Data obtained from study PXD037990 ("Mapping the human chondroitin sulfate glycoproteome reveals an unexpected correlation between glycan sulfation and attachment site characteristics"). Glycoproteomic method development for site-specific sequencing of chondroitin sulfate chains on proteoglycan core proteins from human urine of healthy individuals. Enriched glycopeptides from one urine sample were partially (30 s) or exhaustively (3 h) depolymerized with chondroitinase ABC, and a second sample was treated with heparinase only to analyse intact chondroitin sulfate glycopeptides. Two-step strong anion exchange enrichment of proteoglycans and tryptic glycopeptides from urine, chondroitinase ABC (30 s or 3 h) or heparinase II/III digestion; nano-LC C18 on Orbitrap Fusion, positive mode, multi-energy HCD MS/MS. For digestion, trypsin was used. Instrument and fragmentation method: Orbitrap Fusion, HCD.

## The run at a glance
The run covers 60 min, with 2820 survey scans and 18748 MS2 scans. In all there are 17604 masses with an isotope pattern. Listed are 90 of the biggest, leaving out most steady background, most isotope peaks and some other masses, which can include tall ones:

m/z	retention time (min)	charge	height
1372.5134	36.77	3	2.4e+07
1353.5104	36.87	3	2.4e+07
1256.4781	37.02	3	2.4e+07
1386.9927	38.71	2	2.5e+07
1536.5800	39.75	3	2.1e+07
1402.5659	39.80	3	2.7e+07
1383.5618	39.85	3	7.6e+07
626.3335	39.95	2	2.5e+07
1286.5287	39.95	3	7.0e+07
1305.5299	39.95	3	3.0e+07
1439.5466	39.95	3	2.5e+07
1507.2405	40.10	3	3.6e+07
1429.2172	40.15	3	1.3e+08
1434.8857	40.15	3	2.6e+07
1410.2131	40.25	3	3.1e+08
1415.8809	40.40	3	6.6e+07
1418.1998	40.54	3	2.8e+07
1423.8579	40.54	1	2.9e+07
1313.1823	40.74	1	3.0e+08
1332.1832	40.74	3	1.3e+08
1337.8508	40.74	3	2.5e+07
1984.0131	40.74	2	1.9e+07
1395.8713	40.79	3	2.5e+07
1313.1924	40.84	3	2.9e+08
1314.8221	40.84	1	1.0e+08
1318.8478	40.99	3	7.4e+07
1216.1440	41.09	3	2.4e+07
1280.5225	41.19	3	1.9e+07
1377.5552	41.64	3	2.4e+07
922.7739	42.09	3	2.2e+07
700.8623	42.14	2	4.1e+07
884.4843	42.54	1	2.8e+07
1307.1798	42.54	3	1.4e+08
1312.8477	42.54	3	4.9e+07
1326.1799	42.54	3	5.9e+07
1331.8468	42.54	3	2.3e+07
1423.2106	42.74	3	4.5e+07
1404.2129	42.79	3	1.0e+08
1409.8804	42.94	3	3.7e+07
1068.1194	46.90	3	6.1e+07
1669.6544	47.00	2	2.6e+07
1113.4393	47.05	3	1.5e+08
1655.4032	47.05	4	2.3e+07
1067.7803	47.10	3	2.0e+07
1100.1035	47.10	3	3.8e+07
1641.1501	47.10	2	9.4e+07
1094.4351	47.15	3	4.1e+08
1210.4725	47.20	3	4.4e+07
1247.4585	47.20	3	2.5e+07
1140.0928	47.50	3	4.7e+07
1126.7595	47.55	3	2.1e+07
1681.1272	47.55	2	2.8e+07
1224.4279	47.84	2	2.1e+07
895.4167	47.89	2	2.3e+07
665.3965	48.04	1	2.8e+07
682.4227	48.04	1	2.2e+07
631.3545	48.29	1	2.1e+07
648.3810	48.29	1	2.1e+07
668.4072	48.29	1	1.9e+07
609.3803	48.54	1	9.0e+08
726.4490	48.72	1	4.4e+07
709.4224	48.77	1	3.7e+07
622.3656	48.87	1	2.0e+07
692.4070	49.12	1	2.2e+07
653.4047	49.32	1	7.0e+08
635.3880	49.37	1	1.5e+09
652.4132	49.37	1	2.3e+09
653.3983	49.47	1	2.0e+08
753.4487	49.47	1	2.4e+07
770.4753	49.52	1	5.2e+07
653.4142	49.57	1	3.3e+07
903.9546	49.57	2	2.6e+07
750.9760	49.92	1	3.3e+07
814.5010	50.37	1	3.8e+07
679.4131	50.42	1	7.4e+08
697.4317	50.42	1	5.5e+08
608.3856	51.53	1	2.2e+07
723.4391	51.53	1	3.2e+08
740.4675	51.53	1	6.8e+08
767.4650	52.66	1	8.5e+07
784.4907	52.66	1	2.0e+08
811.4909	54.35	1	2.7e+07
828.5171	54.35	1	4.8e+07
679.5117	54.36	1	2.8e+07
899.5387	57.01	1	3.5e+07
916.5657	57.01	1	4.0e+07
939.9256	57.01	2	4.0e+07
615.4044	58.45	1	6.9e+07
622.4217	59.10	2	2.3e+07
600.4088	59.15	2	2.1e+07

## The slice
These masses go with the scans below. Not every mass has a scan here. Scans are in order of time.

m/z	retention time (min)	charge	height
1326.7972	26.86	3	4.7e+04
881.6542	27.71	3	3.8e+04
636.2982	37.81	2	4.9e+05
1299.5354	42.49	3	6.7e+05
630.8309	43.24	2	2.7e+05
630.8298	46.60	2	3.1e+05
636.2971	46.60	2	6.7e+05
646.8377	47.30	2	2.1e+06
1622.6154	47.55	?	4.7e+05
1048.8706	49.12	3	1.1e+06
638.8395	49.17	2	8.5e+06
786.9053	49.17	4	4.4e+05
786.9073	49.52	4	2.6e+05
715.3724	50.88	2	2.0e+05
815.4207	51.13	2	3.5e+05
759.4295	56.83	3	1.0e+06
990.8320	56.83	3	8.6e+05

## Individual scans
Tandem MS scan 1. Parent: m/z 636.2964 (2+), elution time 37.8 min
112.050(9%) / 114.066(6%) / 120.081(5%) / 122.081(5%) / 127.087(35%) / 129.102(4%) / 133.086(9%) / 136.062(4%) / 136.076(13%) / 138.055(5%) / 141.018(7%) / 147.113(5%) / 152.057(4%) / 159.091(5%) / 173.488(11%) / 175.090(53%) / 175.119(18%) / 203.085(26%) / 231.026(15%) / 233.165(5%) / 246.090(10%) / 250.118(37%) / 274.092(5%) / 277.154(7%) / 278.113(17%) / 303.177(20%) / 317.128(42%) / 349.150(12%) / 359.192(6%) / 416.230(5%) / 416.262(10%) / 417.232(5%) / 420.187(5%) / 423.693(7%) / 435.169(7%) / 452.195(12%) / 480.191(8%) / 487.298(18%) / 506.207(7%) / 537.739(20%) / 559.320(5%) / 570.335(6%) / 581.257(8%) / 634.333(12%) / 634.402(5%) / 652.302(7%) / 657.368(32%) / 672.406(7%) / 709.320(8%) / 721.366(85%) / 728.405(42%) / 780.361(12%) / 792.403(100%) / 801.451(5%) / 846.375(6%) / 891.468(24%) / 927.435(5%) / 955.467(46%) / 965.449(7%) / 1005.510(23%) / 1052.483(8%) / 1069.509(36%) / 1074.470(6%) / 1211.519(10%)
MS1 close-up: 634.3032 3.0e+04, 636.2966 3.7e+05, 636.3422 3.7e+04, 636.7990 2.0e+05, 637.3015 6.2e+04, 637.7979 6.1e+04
Ion assignments:
imm. Y: 136.076
a2: 175.090
y1: 175.119
b2: 203.085
internal MN: 246.090
internal NY-28: 250.118
internal NY: 278.113
y2: 303.177
b3: 317.128
internal NYA: 349.150
y3: 416.262
a4: 452.195
b4: 480.191
y4: 487.298
y5-64: 570.335
y5: 634.333
y6-64: 657.368
y6: 721.366
y7-64: 728.405
y7: 792.403
y8-64: 891.468
y8: 955.467
y9-64: 1005.510
y9-17: 1052.483
y9: 1069.509
Ranking:
1. AMNYASM[Oxidation]AIQR [near certain, 99%]

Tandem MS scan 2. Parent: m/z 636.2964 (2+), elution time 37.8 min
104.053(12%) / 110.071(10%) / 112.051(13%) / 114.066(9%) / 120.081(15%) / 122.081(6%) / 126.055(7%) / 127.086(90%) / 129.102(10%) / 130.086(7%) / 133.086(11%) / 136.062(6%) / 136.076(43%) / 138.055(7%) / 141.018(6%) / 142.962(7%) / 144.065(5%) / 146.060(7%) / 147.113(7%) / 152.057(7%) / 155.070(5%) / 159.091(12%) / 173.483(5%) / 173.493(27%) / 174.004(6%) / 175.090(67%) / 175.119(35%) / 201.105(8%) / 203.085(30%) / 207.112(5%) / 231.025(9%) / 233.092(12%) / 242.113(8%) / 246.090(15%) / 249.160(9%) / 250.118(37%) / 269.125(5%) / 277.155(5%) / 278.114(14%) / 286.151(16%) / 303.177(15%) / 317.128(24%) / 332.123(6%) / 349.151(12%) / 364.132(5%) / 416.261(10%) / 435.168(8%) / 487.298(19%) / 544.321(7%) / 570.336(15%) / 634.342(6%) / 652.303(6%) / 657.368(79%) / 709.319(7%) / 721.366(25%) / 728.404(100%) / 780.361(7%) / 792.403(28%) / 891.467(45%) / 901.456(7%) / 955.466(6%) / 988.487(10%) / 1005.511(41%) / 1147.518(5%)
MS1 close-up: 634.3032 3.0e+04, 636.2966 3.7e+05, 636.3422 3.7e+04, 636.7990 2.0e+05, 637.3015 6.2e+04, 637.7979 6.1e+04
Same precursor as scan 1 and at about the same time. Recurring here: that scan's b3, y1, y2, y3, y4, y6, y7 and y8.
Ion assignments:
imm. M: 104.053
imm. Y: 136.076
a2: 175.090
y1: 175.119
b2: 203.085
y2-17: 286.151
y2: 303.177
b3: 317.128
internal NYA: 349.151
y3: 416.261
y4: 487.298
y5-64: 570.336
y6-64: 657.368
y6: 721.366
y7-64: 728.404
y7: 792.403
y8-64: 891.467
y8: 955.466
y9-64: 1005.511
Ranking:
1. AMNYASM[Oxidation]AIQR [near certain, 99%]

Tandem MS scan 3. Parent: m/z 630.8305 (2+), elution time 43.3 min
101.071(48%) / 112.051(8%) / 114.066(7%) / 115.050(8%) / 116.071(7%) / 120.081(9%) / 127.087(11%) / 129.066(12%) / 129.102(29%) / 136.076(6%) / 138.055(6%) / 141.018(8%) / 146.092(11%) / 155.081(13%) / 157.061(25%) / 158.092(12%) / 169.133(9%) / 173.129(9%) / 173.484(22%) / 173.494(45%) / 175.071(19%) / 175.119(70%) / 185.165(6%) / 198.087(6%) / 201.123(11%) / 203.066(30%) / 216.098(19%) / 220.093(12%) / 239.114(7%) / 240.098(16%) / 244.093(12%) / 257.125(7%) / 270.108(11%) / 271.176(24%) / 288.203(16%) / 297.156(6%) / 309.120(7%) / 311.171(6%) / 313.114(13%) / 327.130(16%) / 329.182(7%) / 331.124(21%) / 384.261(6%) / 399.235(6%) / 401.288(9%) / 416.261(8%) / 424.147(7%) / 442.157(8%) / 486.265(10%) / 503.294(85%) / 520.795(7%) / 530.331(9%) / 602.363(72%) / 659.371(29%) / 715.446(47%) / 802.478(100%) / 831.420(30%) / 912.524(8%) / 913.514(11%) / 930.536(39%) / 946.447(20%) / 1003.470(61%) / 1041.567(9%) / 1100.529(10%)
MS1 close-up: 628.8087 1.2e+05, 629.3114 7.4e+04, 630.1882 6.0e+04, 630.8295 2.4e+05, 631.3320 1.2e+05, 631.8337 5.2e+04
Ion assignments:
imm. Q: 101.071
y1-17: 158.092
internal SL-28: 173.129
a2: 175.071
y1: 175.119
internal QS-18: 198.087
internal SL: 201.123
b2: 203.066
internal QS: 216.098
internal DQ: 244.093
internal QQ: 257.125
y2-17: 271.176
y2: 288.203
internal QSL-18: 311.171
b3-18: 313.114
internal QSL: 329.182
b3: 331.124
y3-17: 399.235
y3: 416.261
b4-17: 442.157
y4-17: 486.265
y4: 503.294
y9-18^2: 520.795
y5: 602.363
y6: 715.446
y7: 802.478
y8-18: 912.524
y8-17: 913.514
y8: 930.536
y9-17: 1041.567
Ranking:
1. SDQQSLVSQLR [near certain, 99%]

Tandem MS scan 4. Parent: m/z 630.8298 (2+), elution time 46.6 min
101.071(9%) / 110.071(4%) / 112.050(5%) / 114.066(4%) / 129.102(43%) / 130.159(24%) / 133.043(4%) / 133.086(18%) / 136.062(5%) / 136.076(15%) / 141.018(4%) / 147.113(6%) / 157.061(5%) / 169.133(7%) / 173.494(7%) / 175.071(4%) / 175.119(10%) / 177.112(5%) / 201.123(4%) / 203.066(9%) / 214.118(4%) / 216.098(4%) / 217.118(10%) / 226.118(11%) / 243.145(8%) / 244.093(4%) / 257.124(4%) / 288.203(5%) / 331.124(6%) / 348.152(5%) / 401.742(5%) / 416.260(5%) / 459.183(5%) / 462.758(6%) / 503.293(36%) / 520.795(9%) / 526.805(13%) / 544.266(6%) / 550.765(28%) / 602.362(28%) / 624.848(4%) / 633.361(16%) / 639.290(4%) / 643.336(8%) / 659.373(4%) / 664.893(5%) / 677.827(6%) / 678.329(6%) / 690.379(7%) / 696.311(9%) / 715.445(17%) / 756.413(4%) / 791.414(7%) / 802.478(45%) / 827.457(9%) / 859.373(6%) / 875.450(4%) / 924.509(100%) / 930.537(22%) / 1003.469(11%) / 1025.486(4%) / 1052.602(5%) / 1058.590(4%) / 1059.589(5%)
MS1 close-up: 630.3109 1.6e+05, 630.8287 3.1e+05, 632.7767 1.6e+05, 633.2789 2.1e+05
The same precursor as scan 3, but 3 min later. Recurring here: that scan's y1, y2, y3, y4, y5, y6, y7 and y8.
Ion assignments:
imm. Q: 101.071
a2: 175.071
y1: 175.119
b2: 203.066
y2: 288.203
b3: 331.124
y7^2: 401.742
y3: 416.260
b4: 459.183
y4: 503.293
y9-18^2: 520.795
y5: 602.362
y6: 715.445
y7: 802.478
y8: 930.537
y9: 1058.590
Ranking:
1. SDQQSLVSQLR [near certain, 99%]

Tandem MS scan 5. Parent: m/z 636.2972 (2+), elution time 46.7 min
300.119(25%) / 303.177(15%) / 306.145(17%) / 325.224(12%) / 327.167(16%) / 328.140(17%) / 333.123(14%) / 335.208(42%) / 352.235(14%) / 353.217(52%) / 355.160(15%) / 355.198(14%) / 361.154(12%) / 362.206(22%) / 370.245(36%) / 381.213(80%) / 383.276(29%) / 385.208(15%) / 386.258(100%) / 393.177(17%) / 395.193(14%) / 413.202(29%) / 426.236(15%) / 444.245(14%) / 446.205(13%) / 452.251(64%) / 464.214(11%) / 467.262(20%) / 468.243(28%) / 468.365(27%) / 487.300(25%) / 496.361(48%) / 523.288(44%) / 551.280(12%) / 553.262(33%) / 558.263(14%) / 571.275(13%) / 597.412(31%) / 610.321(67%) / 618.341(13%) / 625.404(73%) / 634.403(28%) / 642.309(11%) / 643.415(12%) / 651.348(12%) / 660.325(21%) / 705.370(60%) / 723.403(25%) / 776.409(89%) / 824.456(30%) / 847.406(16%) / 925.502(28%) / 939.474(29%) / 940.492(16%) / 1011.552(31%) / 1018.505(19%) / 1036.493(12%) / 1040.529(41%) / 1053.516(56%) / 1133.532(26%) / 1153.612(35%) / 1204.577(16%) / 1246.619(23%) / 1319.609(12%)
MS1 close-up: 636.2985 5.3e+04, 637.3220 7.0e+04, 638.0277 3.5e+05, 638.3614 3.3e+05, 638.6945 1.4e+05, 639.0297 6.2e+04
Ion assignments:
y2: 303.177
b3: 333.123
y4: 487.300
y5: 618.341
y6: 705.370
y7: 776.409
y8: 939.474
y9-17: 1036.493
y9: 1053.516
Ranking:
1. AM[Oxidation]NYASMAIQR [near certain, 99%]

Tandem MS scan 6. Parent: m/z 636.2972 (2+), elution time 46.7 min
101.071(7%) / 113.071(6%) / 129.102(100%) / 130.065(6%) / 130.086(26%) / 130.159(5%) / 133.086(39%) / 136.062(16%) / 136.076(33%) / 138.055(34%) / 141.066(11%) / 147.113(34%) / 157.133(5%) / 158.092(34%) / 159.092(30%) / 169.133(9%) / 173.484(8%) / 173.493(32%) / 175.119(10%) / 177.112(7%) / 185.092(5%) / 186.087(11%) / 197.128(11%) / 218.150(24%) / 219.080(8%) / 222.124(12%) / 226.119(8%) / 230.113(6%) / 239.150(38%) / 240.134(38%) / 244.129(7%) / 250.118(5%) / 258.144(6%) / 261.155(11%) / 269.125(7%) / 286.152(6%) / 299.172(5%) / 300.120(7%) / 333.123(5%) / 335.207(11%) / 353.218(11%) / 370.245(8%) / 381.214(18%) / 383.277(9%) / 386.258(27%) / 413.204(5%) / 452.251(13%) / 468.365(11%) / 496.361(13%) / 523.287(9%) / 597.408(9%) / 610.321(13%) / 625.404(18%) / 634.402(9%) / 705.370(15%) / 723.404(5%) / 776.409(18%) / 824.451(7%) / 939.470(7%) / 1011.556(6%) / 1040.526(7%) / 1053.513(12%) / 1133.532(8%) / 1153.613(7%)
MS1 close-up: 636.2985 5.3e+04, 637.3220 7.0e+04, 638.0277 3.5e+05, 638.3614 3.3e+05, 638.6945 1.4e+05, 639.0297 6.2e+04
Same precursor as scan 5 and at about the same time. Shared peaks include scan 5's b3, y6, y7, y8 and y9.
Ion assignments:
imm. Q: 101.071
imm. Y: 136.076
y1-17: 158.092
y1: 175.119
b2: 219.080
b3-64: 269.125
y2-17: 286.152
b3: 333.123
y6: 705.370
y7: 776.409
y8: 939.470
y9: 1053.513
Ranking:
1. AM[Oxidation]NYASMAIQR [near certain, 99%]

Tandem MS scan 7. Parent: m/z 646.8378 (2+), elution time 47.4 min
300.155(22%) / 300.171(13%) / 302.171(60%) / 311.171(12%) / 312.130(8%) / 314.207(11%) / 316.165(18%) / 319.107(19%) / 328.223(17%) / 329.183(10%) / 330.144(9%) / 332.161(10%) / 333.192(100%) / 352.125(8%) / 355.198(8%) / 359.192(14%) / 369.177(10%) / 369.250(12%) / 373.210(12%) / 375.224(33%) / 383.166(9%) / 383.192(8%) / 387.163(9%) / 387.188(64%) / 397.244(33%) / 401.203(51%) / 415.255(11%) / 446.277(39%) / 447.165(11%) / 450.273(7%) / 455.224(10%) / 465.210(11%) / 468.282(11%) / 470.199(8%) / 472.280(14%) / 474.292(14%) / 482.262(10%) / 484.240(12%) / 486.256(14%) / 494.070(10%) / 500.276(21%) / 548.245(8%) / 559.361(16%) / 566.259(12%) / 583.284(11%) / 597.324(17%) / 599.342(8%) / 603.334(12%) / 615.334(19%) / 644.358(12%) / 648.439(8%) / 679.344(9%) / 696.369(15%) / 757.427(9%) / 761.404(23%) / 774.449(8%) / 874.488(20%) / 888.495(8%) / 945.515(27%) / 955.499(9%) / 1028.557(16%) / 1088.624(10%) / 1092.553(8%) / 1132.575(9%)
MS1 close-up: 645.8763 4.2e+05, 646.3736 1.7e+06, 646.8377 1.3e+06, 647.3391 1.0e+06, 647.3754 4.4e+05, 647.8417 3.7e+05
Ion assignments:
internal QSL-18: 311.171
internal SLL: 314.207
y2-17: 316.165
internal M[Oxidation]GN: 319.107
internal QSL: 329.183
y2: 333.192
internal GNQS: 387.163
y3: 446.277
internal M[Oxidation]GNQ: 447.165
b5-64: 455.224
y4: 559.361
b6-64: 583.284
y6-17: 757.427
y6: 774.449
y7: 888.495
y8: 945.515
y9-64: 1028.557
y9: 1092.553
Ranking:
1. SIM[Oxidation]GNQSLLWK [near certain, 99%]

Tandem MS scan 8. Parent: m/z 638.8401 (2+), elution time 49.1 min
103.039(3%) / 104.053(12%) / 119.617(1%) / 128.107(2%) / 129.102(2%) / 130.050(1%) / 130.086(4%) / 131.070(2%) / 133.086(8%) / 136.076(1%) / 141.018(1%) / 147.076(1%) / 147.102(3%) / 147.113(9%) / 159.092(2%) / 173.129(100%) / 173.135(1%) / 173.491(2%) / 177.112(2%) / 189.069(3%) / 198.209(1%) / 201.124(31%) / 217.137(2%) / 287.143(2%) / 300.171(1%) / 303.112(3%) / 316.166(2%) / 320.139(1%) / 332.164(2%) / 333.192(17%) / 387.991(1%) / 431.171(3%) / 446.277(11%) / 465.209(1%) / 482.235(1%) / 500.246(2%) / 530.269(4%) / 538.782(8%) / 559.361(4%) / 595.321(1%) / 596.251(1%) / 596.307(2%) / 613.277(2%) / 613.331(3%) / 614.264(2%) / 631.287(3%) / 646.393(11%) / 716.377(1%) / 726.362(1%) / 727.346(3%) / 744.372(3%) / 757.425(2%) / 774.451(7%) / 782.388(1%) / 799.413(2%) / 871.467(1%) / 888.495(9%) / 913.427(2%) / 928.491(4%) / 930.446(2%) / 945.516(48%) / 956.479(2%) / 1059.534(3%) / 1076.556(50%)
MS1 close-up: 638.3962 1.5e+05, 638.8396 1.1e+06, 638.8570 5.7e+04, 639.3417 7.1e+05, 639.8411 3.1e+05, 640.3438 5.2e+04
Against scan 7, this peptide measures about 16.00 Da lighter. The peaks in common include that scan's y2, y3, y4, y6, y7 and y8. Shifted by that mass: that scan's y9 to 1076.556.
Ion assignments:
imm. M: 104.053
y1-18: 129.102
y1-17: 130.086
y1: 147.113
imm. W: 159.092
a2: 173.129
internal MG: 189.069
b2: 201.124
internal LW: 300.171
internal MGN: 303.112
y2-17: 316.166
b3: 332.164
y2: 333.192
internal MGNQ: 431.171
y3: 446.277
y9-17^2: 530.269
y9^2: 538.782
y4: 559.361
y10^2: 595.321
b6-18: 613.277
b6-17: 614.264
b6: 631.287
y5: 646.393
y6-17: 757.425
y6: 774.451
y7-17: 871.467
y7: 888.495
y8-17: 928.491
y8: 945.516
y9-17: 1059.534
y9: 1076.556
Ranking:
1. SIMGNQSLLWK [near certain, 99%]

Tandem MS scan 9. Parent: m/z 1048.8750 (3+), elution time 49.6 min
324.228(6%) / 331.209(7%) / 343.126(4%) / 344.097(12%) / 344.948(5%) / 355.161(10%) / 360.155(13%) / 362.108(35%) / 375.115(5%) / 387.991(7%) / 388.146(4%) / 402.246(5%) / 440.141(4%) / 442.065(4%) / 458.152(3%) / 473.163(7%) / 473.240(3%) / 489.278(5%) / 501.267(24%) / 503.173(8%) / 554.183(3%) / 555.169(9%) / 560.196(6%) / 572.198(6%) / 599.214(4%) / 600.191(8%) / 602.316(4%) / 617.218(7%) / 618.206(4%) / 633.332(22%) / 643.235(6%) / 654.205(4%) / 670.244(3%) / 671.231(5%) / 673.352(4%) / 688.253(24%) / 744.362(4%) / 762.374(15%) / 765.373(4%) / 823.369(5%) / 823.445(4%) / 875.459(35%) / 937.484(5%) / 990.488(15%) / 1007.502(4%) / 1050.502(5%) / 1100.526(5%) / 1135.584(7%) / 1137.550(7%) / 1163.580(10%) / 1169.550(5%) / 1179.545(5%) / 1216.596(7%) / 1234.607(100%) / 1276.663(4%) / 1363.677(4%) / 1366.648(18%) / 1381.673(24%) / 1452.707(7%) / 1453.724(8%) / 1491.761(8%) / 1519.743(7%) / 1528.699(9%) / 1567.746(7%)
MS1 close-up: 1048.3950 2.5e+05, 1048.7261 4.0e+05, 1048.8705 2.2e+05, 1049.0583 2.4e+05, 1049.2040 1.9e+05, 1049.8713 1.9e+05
Ion assignments:
y4: 501.267
y5: 602.316
y6: 673.352
b7: 823.445
b8: 937.484
a10: 1135.584
b10: 1163.580
b11: 1276.663
a13: 1491.761
b13: 1519.743
Ranking:
1. IVQPNRDNPEINEPILVESWQATPEQK [very likely, 90%]

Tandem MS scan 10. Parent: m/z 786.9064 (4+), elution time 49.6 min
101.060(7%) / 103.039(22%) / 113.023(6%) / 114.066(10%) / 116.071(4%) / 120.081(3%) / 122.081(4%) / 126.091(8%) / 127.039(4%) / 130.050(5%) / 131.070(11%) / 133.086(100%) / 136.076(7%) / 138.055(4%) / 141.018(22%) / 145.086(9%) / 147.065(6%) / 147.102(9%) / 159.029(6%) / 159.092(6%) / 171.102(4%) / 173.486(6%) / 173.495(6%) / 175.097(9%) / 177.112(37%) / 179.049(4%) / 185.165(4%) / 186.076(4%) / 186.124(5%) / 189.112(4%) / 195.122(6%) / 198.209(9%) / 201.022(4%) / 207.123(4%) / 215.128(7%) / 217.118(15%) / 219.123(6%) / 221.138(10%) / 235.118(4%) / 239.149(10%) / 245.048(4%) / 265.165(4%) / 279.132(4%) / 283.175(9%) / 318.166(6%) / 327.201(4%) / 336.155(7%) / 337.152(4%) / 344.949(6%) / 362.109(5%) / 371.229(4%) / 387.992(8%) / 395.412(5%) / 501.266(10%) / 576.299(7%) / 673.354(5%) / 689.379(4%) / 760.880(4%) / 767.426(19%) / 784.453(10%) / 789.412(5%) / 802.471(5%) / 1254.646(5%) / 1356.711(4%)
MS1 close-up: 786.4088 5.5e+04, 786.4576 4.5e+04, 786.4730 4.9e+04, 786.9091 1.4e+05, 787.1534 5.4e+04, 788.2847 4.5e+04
Ion assignments:
imm. W: 159.092
a2: 185.165
y4: 501.266
y6: 673.354
Ranking:
1. IVQPNRDNPEINEPILVESWQATPEQK [toss-up, 60%]

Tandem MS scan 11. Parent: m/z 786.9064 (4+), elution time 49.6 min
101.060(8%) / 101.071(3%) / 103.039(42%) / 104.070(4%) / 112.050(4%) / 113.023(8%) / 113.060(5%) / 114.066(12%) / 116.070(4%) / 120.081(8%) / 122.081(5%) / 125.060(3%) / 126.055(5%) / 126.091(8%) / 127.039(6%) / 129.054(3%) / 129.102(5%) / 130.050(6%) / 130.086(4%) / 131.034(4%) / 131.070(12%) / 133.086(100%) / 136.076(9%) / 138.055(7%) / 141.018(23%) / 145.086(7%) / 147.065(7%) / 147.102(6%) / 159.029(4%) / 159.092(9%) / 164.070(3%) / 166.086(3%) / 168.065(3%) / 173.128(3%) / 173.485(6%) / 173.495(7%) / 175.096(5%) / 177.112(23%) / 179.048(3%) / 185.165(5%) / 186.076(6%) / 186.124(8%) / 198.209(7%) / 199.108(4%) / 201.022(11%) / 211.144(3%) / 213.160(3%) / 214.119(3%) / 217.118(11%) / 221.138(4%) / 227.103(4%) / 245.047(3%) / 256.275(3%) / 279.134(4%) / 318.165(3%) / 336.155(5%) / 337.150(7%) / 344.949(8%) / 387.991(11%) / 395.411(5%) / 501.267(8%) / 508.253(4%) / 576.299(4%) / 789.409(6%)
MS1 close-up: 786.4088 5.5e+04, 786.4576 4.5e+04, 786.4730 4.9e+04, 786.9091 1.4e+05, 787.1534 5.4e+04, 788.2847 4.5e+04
Ion assignments:
imm. Q: 101.071
y1-18: 129.102
y1-17: 130.086
imm. W: 159.092
a2: 185.165
b2: 213.160
y4: 501.267
Ranking:
1. IVQPNRDNPEINEPILVESWQATPEQK [toss-up, 60%]

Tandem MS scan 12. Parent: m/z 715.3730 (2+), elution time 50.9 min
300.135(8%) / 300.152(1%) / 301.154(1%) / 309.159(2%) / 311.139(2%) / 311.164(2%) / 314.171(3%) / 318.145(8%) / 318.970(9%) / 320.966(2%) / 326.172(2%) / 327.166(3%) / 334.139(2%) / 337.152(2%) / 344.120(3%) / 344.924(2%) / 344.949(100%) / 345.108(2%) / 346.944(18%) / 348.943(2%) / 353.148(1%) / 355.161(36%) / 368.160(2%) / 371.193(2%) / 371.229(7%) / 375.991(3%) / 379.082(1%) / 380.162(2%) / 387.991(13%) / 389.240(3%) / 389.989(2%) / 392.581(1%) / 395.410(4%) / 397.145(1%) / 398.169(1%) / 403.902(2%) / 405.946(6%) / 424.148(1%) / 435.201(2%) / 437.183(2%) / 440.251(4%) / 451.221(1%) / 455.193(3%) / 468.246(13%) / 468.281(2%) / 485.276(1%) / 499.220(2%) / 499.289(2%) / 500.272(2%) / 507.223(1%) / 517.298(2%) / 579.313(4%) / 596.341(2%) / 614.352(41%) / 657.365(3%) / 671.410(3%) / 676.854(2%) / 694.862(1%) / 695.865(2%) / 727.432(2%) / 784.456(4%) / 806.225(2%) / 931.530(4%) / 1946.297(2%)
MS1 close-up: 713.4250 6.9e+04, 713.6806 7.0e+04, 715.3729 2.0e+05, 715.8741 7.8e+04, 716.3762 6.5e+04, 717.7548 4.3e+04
Ion assignments:
b3-18: 318.145
internal PQE-18: 337.152
internal PQE: 355.161
internal YFG: 368.160
internal QEI: 371.193
y3-18: 371.229
internal SYF-18: 380.162
y3: 389.240
internal SYF: 398.169
internal SYFG: 455.193
internal IPQE: 468.246
b4: 499.220
y4-18: 499.289
y4-17: 500.272
y4: 517.298
y5-18: 596.341
y5: 614.352
y6: 727.432
y7: 784.456
y8: 931.530
Ranking:
1. FTSYFGIPQEIK [near certain, 99%]

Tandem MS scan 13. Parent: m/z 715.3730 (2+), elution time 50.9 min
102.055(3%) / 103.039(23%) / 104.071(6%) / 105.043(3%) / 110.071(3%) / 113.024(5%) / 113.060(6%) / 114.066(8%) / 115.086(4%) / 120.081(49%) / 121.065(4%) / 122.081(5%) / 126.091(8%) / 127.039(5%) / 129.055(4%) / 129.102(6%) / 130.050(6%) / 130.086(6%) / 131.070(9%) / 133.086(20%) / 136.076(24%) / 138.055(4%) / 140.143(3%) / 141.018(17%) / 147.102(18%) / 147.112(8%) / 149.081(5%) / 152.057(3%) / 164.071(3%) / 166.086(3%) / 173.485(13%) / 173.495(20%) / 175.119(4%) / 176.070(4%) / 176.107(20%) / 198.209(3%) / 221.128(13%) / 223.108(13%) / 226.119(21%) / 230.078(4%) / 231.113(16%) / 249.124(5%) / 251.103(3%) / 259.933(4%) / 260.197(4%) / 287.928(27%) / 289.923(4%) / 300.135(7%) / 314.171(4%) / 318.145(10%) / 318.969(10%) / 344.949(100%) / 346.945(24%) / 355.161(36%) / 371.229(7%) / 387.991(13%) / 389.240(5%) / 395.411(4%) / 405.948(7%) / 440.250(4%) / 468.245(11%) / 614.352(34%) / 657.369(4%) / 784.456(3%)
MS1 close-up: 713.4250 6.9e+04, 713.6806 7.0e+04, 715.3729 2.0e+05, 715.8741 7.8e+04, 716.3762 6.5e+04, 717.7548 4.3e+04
The same precursor as scan 12 and at about the same time. Recurring here: that scan's y3, y5 and y7.
Ion assignments:
imm. E: 102.055
imm. F: 120.081
y1-18: 129.102
y1-17: 130.086
imm. Y: 136.076
y1: 147.112
a2: 221.128
b2-18: 231.113
b2: 249.124
y2: 260.197
b3-18: 318.145
internal PQE: 355.161
y3-18: 371.229
y3: 389.240
internal IPQE: 468.245
y5: 614.352
y7: 784.456
Ranking:
1. FTSYFGIPQEIK [near certain, 99%]

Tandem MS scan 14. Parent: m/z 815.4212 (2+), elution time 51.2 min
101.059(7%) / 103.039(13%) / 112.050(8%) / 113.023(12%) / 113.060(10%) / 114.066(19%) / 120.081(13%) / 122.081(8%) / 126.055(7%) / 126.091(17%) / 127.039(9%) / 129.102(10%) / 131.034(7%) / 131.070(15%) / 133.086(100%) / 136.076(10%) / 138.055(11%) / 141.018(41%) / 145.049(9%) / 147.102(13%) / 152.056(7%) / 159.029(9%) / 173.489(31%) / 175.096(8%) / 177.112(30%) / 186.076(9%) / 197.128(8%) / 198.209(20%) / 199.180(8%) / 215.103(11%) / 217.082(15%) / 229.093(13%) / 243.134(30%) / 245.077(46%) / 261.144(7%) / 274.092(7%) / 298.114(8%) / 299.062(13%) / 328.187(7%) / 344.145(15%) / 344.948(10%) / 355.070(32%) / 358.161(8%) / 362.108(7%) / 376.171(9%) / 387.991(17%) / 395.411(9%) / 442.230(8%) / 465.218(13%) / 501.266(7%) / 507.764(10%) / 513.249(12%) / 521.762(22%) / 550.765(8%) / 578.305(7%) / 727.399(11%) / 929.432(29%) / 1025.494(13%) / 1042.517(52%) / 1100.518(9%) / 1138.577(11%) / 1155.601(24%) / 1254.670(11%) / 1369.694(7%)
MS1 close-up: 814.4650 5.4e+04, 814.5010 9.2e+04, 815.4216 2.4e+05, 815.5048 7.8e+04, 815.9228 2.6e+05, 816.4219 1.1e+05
Ion assignments:
b2: 229.093
y2-18: 243.134
y2: 261.144
b3-18: 298.114
internal LVD: 328.187
internal VDE: 344.145
y3-18: 358.161
y3: 376.171
b8^2: 465.218
b9-17^2: 513.249
b9^2: 521.762
b10^2: 578.305
b8: 929.432
b9-17: 1025.494
b9: 1042.517
b10-17: 1138.577
b10: 1155.601
b11: 1254.670
b12: 1369.694
Ranking:
1. NNSLKEENLLVDEI [very likely, 90%]

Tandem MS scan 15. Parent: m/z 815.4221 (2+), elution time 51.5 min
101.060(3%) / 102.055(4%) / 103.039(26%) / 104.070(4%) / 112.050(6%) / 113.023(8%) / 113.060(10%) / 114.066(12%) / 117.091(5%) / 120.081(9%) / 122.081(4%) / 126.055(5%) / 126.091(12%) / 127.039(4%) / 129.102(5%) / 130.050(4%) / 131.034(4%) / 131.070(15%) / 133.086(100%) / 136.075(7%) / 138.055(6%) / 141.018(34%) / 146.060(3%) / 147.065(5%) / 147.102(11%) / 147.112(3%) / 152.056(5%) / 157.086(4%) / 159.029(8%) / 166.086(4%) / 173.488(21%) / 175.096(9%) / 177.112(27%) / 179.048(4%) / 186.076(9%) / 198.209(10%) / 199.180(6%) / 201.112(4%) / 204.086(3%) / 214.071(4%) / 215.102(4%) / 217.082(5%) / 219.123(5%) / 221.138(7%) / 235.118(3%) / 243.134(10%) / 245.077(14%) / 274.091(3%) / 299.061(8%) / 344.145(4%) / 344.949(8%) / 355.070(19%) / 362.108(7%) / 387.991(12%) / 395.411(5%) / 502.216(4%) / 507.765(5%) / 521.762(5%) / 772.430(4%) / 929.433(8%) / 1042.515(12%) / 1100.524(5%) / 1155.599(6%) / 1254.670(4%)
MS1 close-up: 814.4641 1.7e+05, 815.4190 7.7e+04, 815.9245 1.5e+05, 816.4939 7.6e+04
Ion assignments:
imm. E: 102.055
y2-18: 243.134
b9^2: 521.762
b8: 929.433
b9: 1042.515
b10: 1155.599
b11: 1254.670
Ranking:
1. NNSLKEENLLVDEI [toss-up, 45%]

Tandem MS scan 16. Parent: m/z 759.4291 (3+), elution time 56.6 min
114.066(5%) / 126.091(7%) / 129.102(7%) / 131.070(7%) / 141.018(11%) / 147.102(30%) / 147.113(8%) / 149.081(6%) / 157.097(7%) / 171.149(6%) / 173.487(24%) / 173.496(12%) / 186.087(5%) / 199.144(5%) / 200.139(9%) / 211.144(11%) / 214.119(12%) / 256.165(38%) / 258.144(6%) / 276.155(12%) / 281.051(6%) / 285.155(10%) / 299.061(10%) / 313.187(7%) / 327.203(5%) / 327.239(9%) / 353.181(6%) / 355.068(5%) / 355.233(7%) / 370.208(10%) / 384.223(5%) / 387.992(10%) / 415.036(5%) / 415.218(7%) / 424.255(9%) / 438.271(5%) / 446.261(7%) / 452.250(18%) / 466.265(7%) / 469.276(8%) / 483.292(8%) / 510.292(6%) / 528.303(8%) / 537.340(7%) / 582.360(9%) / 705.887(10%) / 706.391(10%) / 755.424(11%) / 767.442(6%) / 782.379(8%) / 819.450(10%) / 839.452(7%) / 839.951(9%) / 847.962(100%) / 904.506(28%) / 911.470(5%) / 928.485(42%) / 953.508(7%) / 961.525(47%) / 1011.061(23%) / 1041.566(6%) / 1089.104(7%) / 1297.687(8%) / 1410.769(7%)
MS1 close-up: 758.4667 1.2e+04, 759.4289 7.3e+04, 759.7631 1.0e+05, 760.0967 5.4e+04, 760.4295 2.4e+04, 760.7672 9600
Ion assignments:
a2: 129.102
y1: 147.113
b2: 157.097
internal VV-28: 171.149
internal GQ: 186.087
internal VV: 199.144
internal IP: 211.144
internal VN: 214.119
b3: 256.165
y2-18: 258.144
y2: 276.155
internal NIG: 285.155
internal VVN: 313.187
internal VNI: 327.203
a4: 327.239
b4: 355.233
internal LQQ: 370.208
internal VNIG: 384.223
y4: 446.261
b5-17: 452.250
b5: 469.276
internal LQQI: 483.292
b6: 582.360
y12^2: 705.887
y12^2 isotope: 706.391
y13^2: 755.424
b8: 767.442
y14^2: 819.450
y15-17^2: 839.452
y15-17^2 isotope: 839.951
y15^2: 847.962
y16^2: 904.506
y8: 928.485
y17^2: 961.525
y18^2: 1011.061
y9: 1041.566
y20^2: 1089.104
y11: 1297.687
y12: 1410.769
Ranking:
1. VGVVNIGQVLQQIPNRDAVEK [near certain, 99%]

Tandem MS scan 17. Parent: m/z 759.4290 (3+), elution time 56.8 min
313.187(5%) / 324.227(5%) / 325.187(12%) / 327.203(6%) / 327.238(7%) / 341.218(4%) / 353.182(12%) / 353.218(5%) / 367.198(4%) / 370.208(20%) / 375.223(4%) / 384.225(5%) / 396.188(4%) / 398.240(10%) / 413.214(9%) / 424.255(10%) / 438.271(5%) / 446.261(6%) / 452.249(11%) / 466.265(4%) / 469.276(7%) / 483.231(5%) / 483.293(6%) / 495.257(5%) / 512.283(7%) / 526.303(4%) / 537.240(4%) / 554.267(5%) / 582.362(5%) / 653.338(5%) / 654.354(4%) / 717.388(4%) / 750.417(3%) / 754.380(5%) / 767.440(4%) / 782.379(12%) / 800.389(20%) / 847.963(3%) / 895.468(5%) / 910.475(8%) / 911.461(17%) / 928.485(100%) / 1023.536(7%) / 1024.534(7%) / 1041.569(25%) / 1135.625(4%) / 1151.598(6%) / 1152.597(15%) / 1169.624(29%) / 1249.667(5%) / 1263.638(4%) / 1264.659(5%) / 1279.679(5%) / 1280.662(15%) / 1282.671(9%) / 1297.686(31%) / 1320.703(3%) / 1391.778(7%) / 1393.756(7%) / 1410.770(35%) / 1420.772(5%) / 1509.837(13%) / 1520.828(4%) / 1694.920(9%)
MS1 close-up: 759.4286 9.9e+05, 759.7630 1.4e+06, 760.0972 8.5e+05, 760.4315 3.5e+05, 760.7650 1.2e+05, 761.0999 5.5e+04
The same precursor as scan 16 and at about the same time. Recurring here: scan 16's b6, b8, y4, y8, y9, y11, y12 and y15^2.
Ion assignments:
internal VVN: 313.187
internal IPN: 325.187
internal VNI: 327.203
internal QVL: 341.218
internal LQQ: 370.208
y3: 375.223
internal VNIG: 384.225
internal IGQV: 398.240
internal NIGQ: 413.214
y4: 446.261
b5-17: 452.249
b5: 469.276
internal PNRD: 483.231
internal LQQI: 483.293
y9-18^2: 512.283
internal PNRDA: 554.267
b6: 582.362
internal PNRDAV: 653.338
y6: 717.388
b8-17: 750.417
b8: 767.440
y15^2: 847.963
y8-18: 910.475
y8-17: 911.461
y8: 928.485
y9-17: 1024.534
y9: 1041.569
y10-17: 1152.597
y10: 1169.624
y11-18: 1279.679
y11-17: 1280.662
y11: 1297.686
y12: 1410.770
y13: 1509.837
y15: 1694.920
Ranking:
1. VGVVNIGQVLQQIPNRDAVEK [very likely, 95%]

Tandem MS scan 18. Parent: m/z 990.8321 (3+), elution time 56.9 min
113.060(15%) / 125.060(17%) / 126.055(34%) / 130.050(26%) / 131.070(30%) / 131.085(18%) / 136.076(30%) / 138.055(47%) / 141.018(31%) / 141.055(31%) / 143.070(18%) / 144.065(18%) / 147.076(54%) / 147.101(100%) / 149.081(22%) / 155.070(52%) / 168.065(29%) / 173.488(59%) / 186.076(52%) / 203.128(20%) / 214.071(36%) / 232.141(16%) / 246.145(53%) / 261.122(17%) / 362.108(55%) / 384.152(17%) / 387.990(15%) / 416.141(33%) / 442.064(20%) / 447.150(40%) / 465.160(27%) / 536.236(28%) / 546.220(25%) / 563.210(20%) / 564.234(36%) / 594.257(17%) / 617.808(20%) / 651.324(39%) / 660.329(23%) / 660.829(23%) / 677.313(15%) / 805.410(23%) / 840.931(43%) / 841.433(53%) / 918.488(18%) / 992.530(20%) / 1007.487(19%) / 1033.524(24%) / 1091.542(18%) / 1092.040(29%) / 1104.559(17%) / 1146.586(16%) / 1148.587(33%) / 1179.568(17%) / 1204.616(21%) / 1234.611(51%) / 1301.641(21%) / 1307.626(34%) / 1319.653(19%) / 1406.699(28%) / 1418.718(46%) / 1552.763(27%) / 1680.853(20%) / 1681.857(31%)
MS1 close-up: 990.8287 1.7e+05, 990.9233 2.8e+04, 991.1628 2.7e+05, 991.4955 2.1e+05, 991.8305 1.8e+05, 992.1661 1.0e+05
Ion assignments:
imm. Y: 136.076
b4-18: 447.150
b4: 465.160
a5: 536.236
b5-18: 546.220
b5: 564.234
b6: 677.313
y15^2: 840.931
y15^2 isotope: 841.433
y19^2: 1033.524
y15: 1680.853
y15 isotope: 1681.857
Ranking:
1. EGYDVILDANTVPYFADGKDITAQVQK [toss-up, 60%]

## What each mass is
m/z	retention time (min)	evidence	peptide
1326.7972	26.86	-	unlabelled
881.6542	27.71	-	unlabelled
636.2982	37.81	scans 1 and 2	AMNYASM[Oxidation]AIQR
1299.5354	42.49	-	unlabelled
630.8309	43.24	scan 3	SDQQSLVSQLR
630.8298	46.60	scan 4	SDQQSLVSQLR
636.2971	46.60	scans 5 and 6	AM[Oxidation]NYASMAIQR
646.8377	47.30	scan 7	SIM[Oxidation]GNQSLLWK
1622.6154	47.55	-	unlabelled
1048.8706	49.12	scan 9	IVQPNRDNPEINEPILVESWQATPEQK
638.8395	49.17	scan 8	SIMGNQSLLWK
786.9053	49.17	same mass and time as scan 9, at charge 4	IVQPNRDNPEINEPILVESWQATPEQK
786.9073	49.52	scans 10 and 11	IVQPNRDNPEINEPILVESWQATPEQK (uncertain)
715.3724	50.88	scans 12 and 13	FTSYFGIPQEIK
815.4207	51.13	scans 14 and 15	NNSLKEENLLVDEI
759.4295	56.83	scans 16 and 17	VGVVNIGQVLQQIPNRDAVEK
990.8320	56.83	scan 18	EGYDVILDANTVPYFADGKDITAQVQK (uncertain)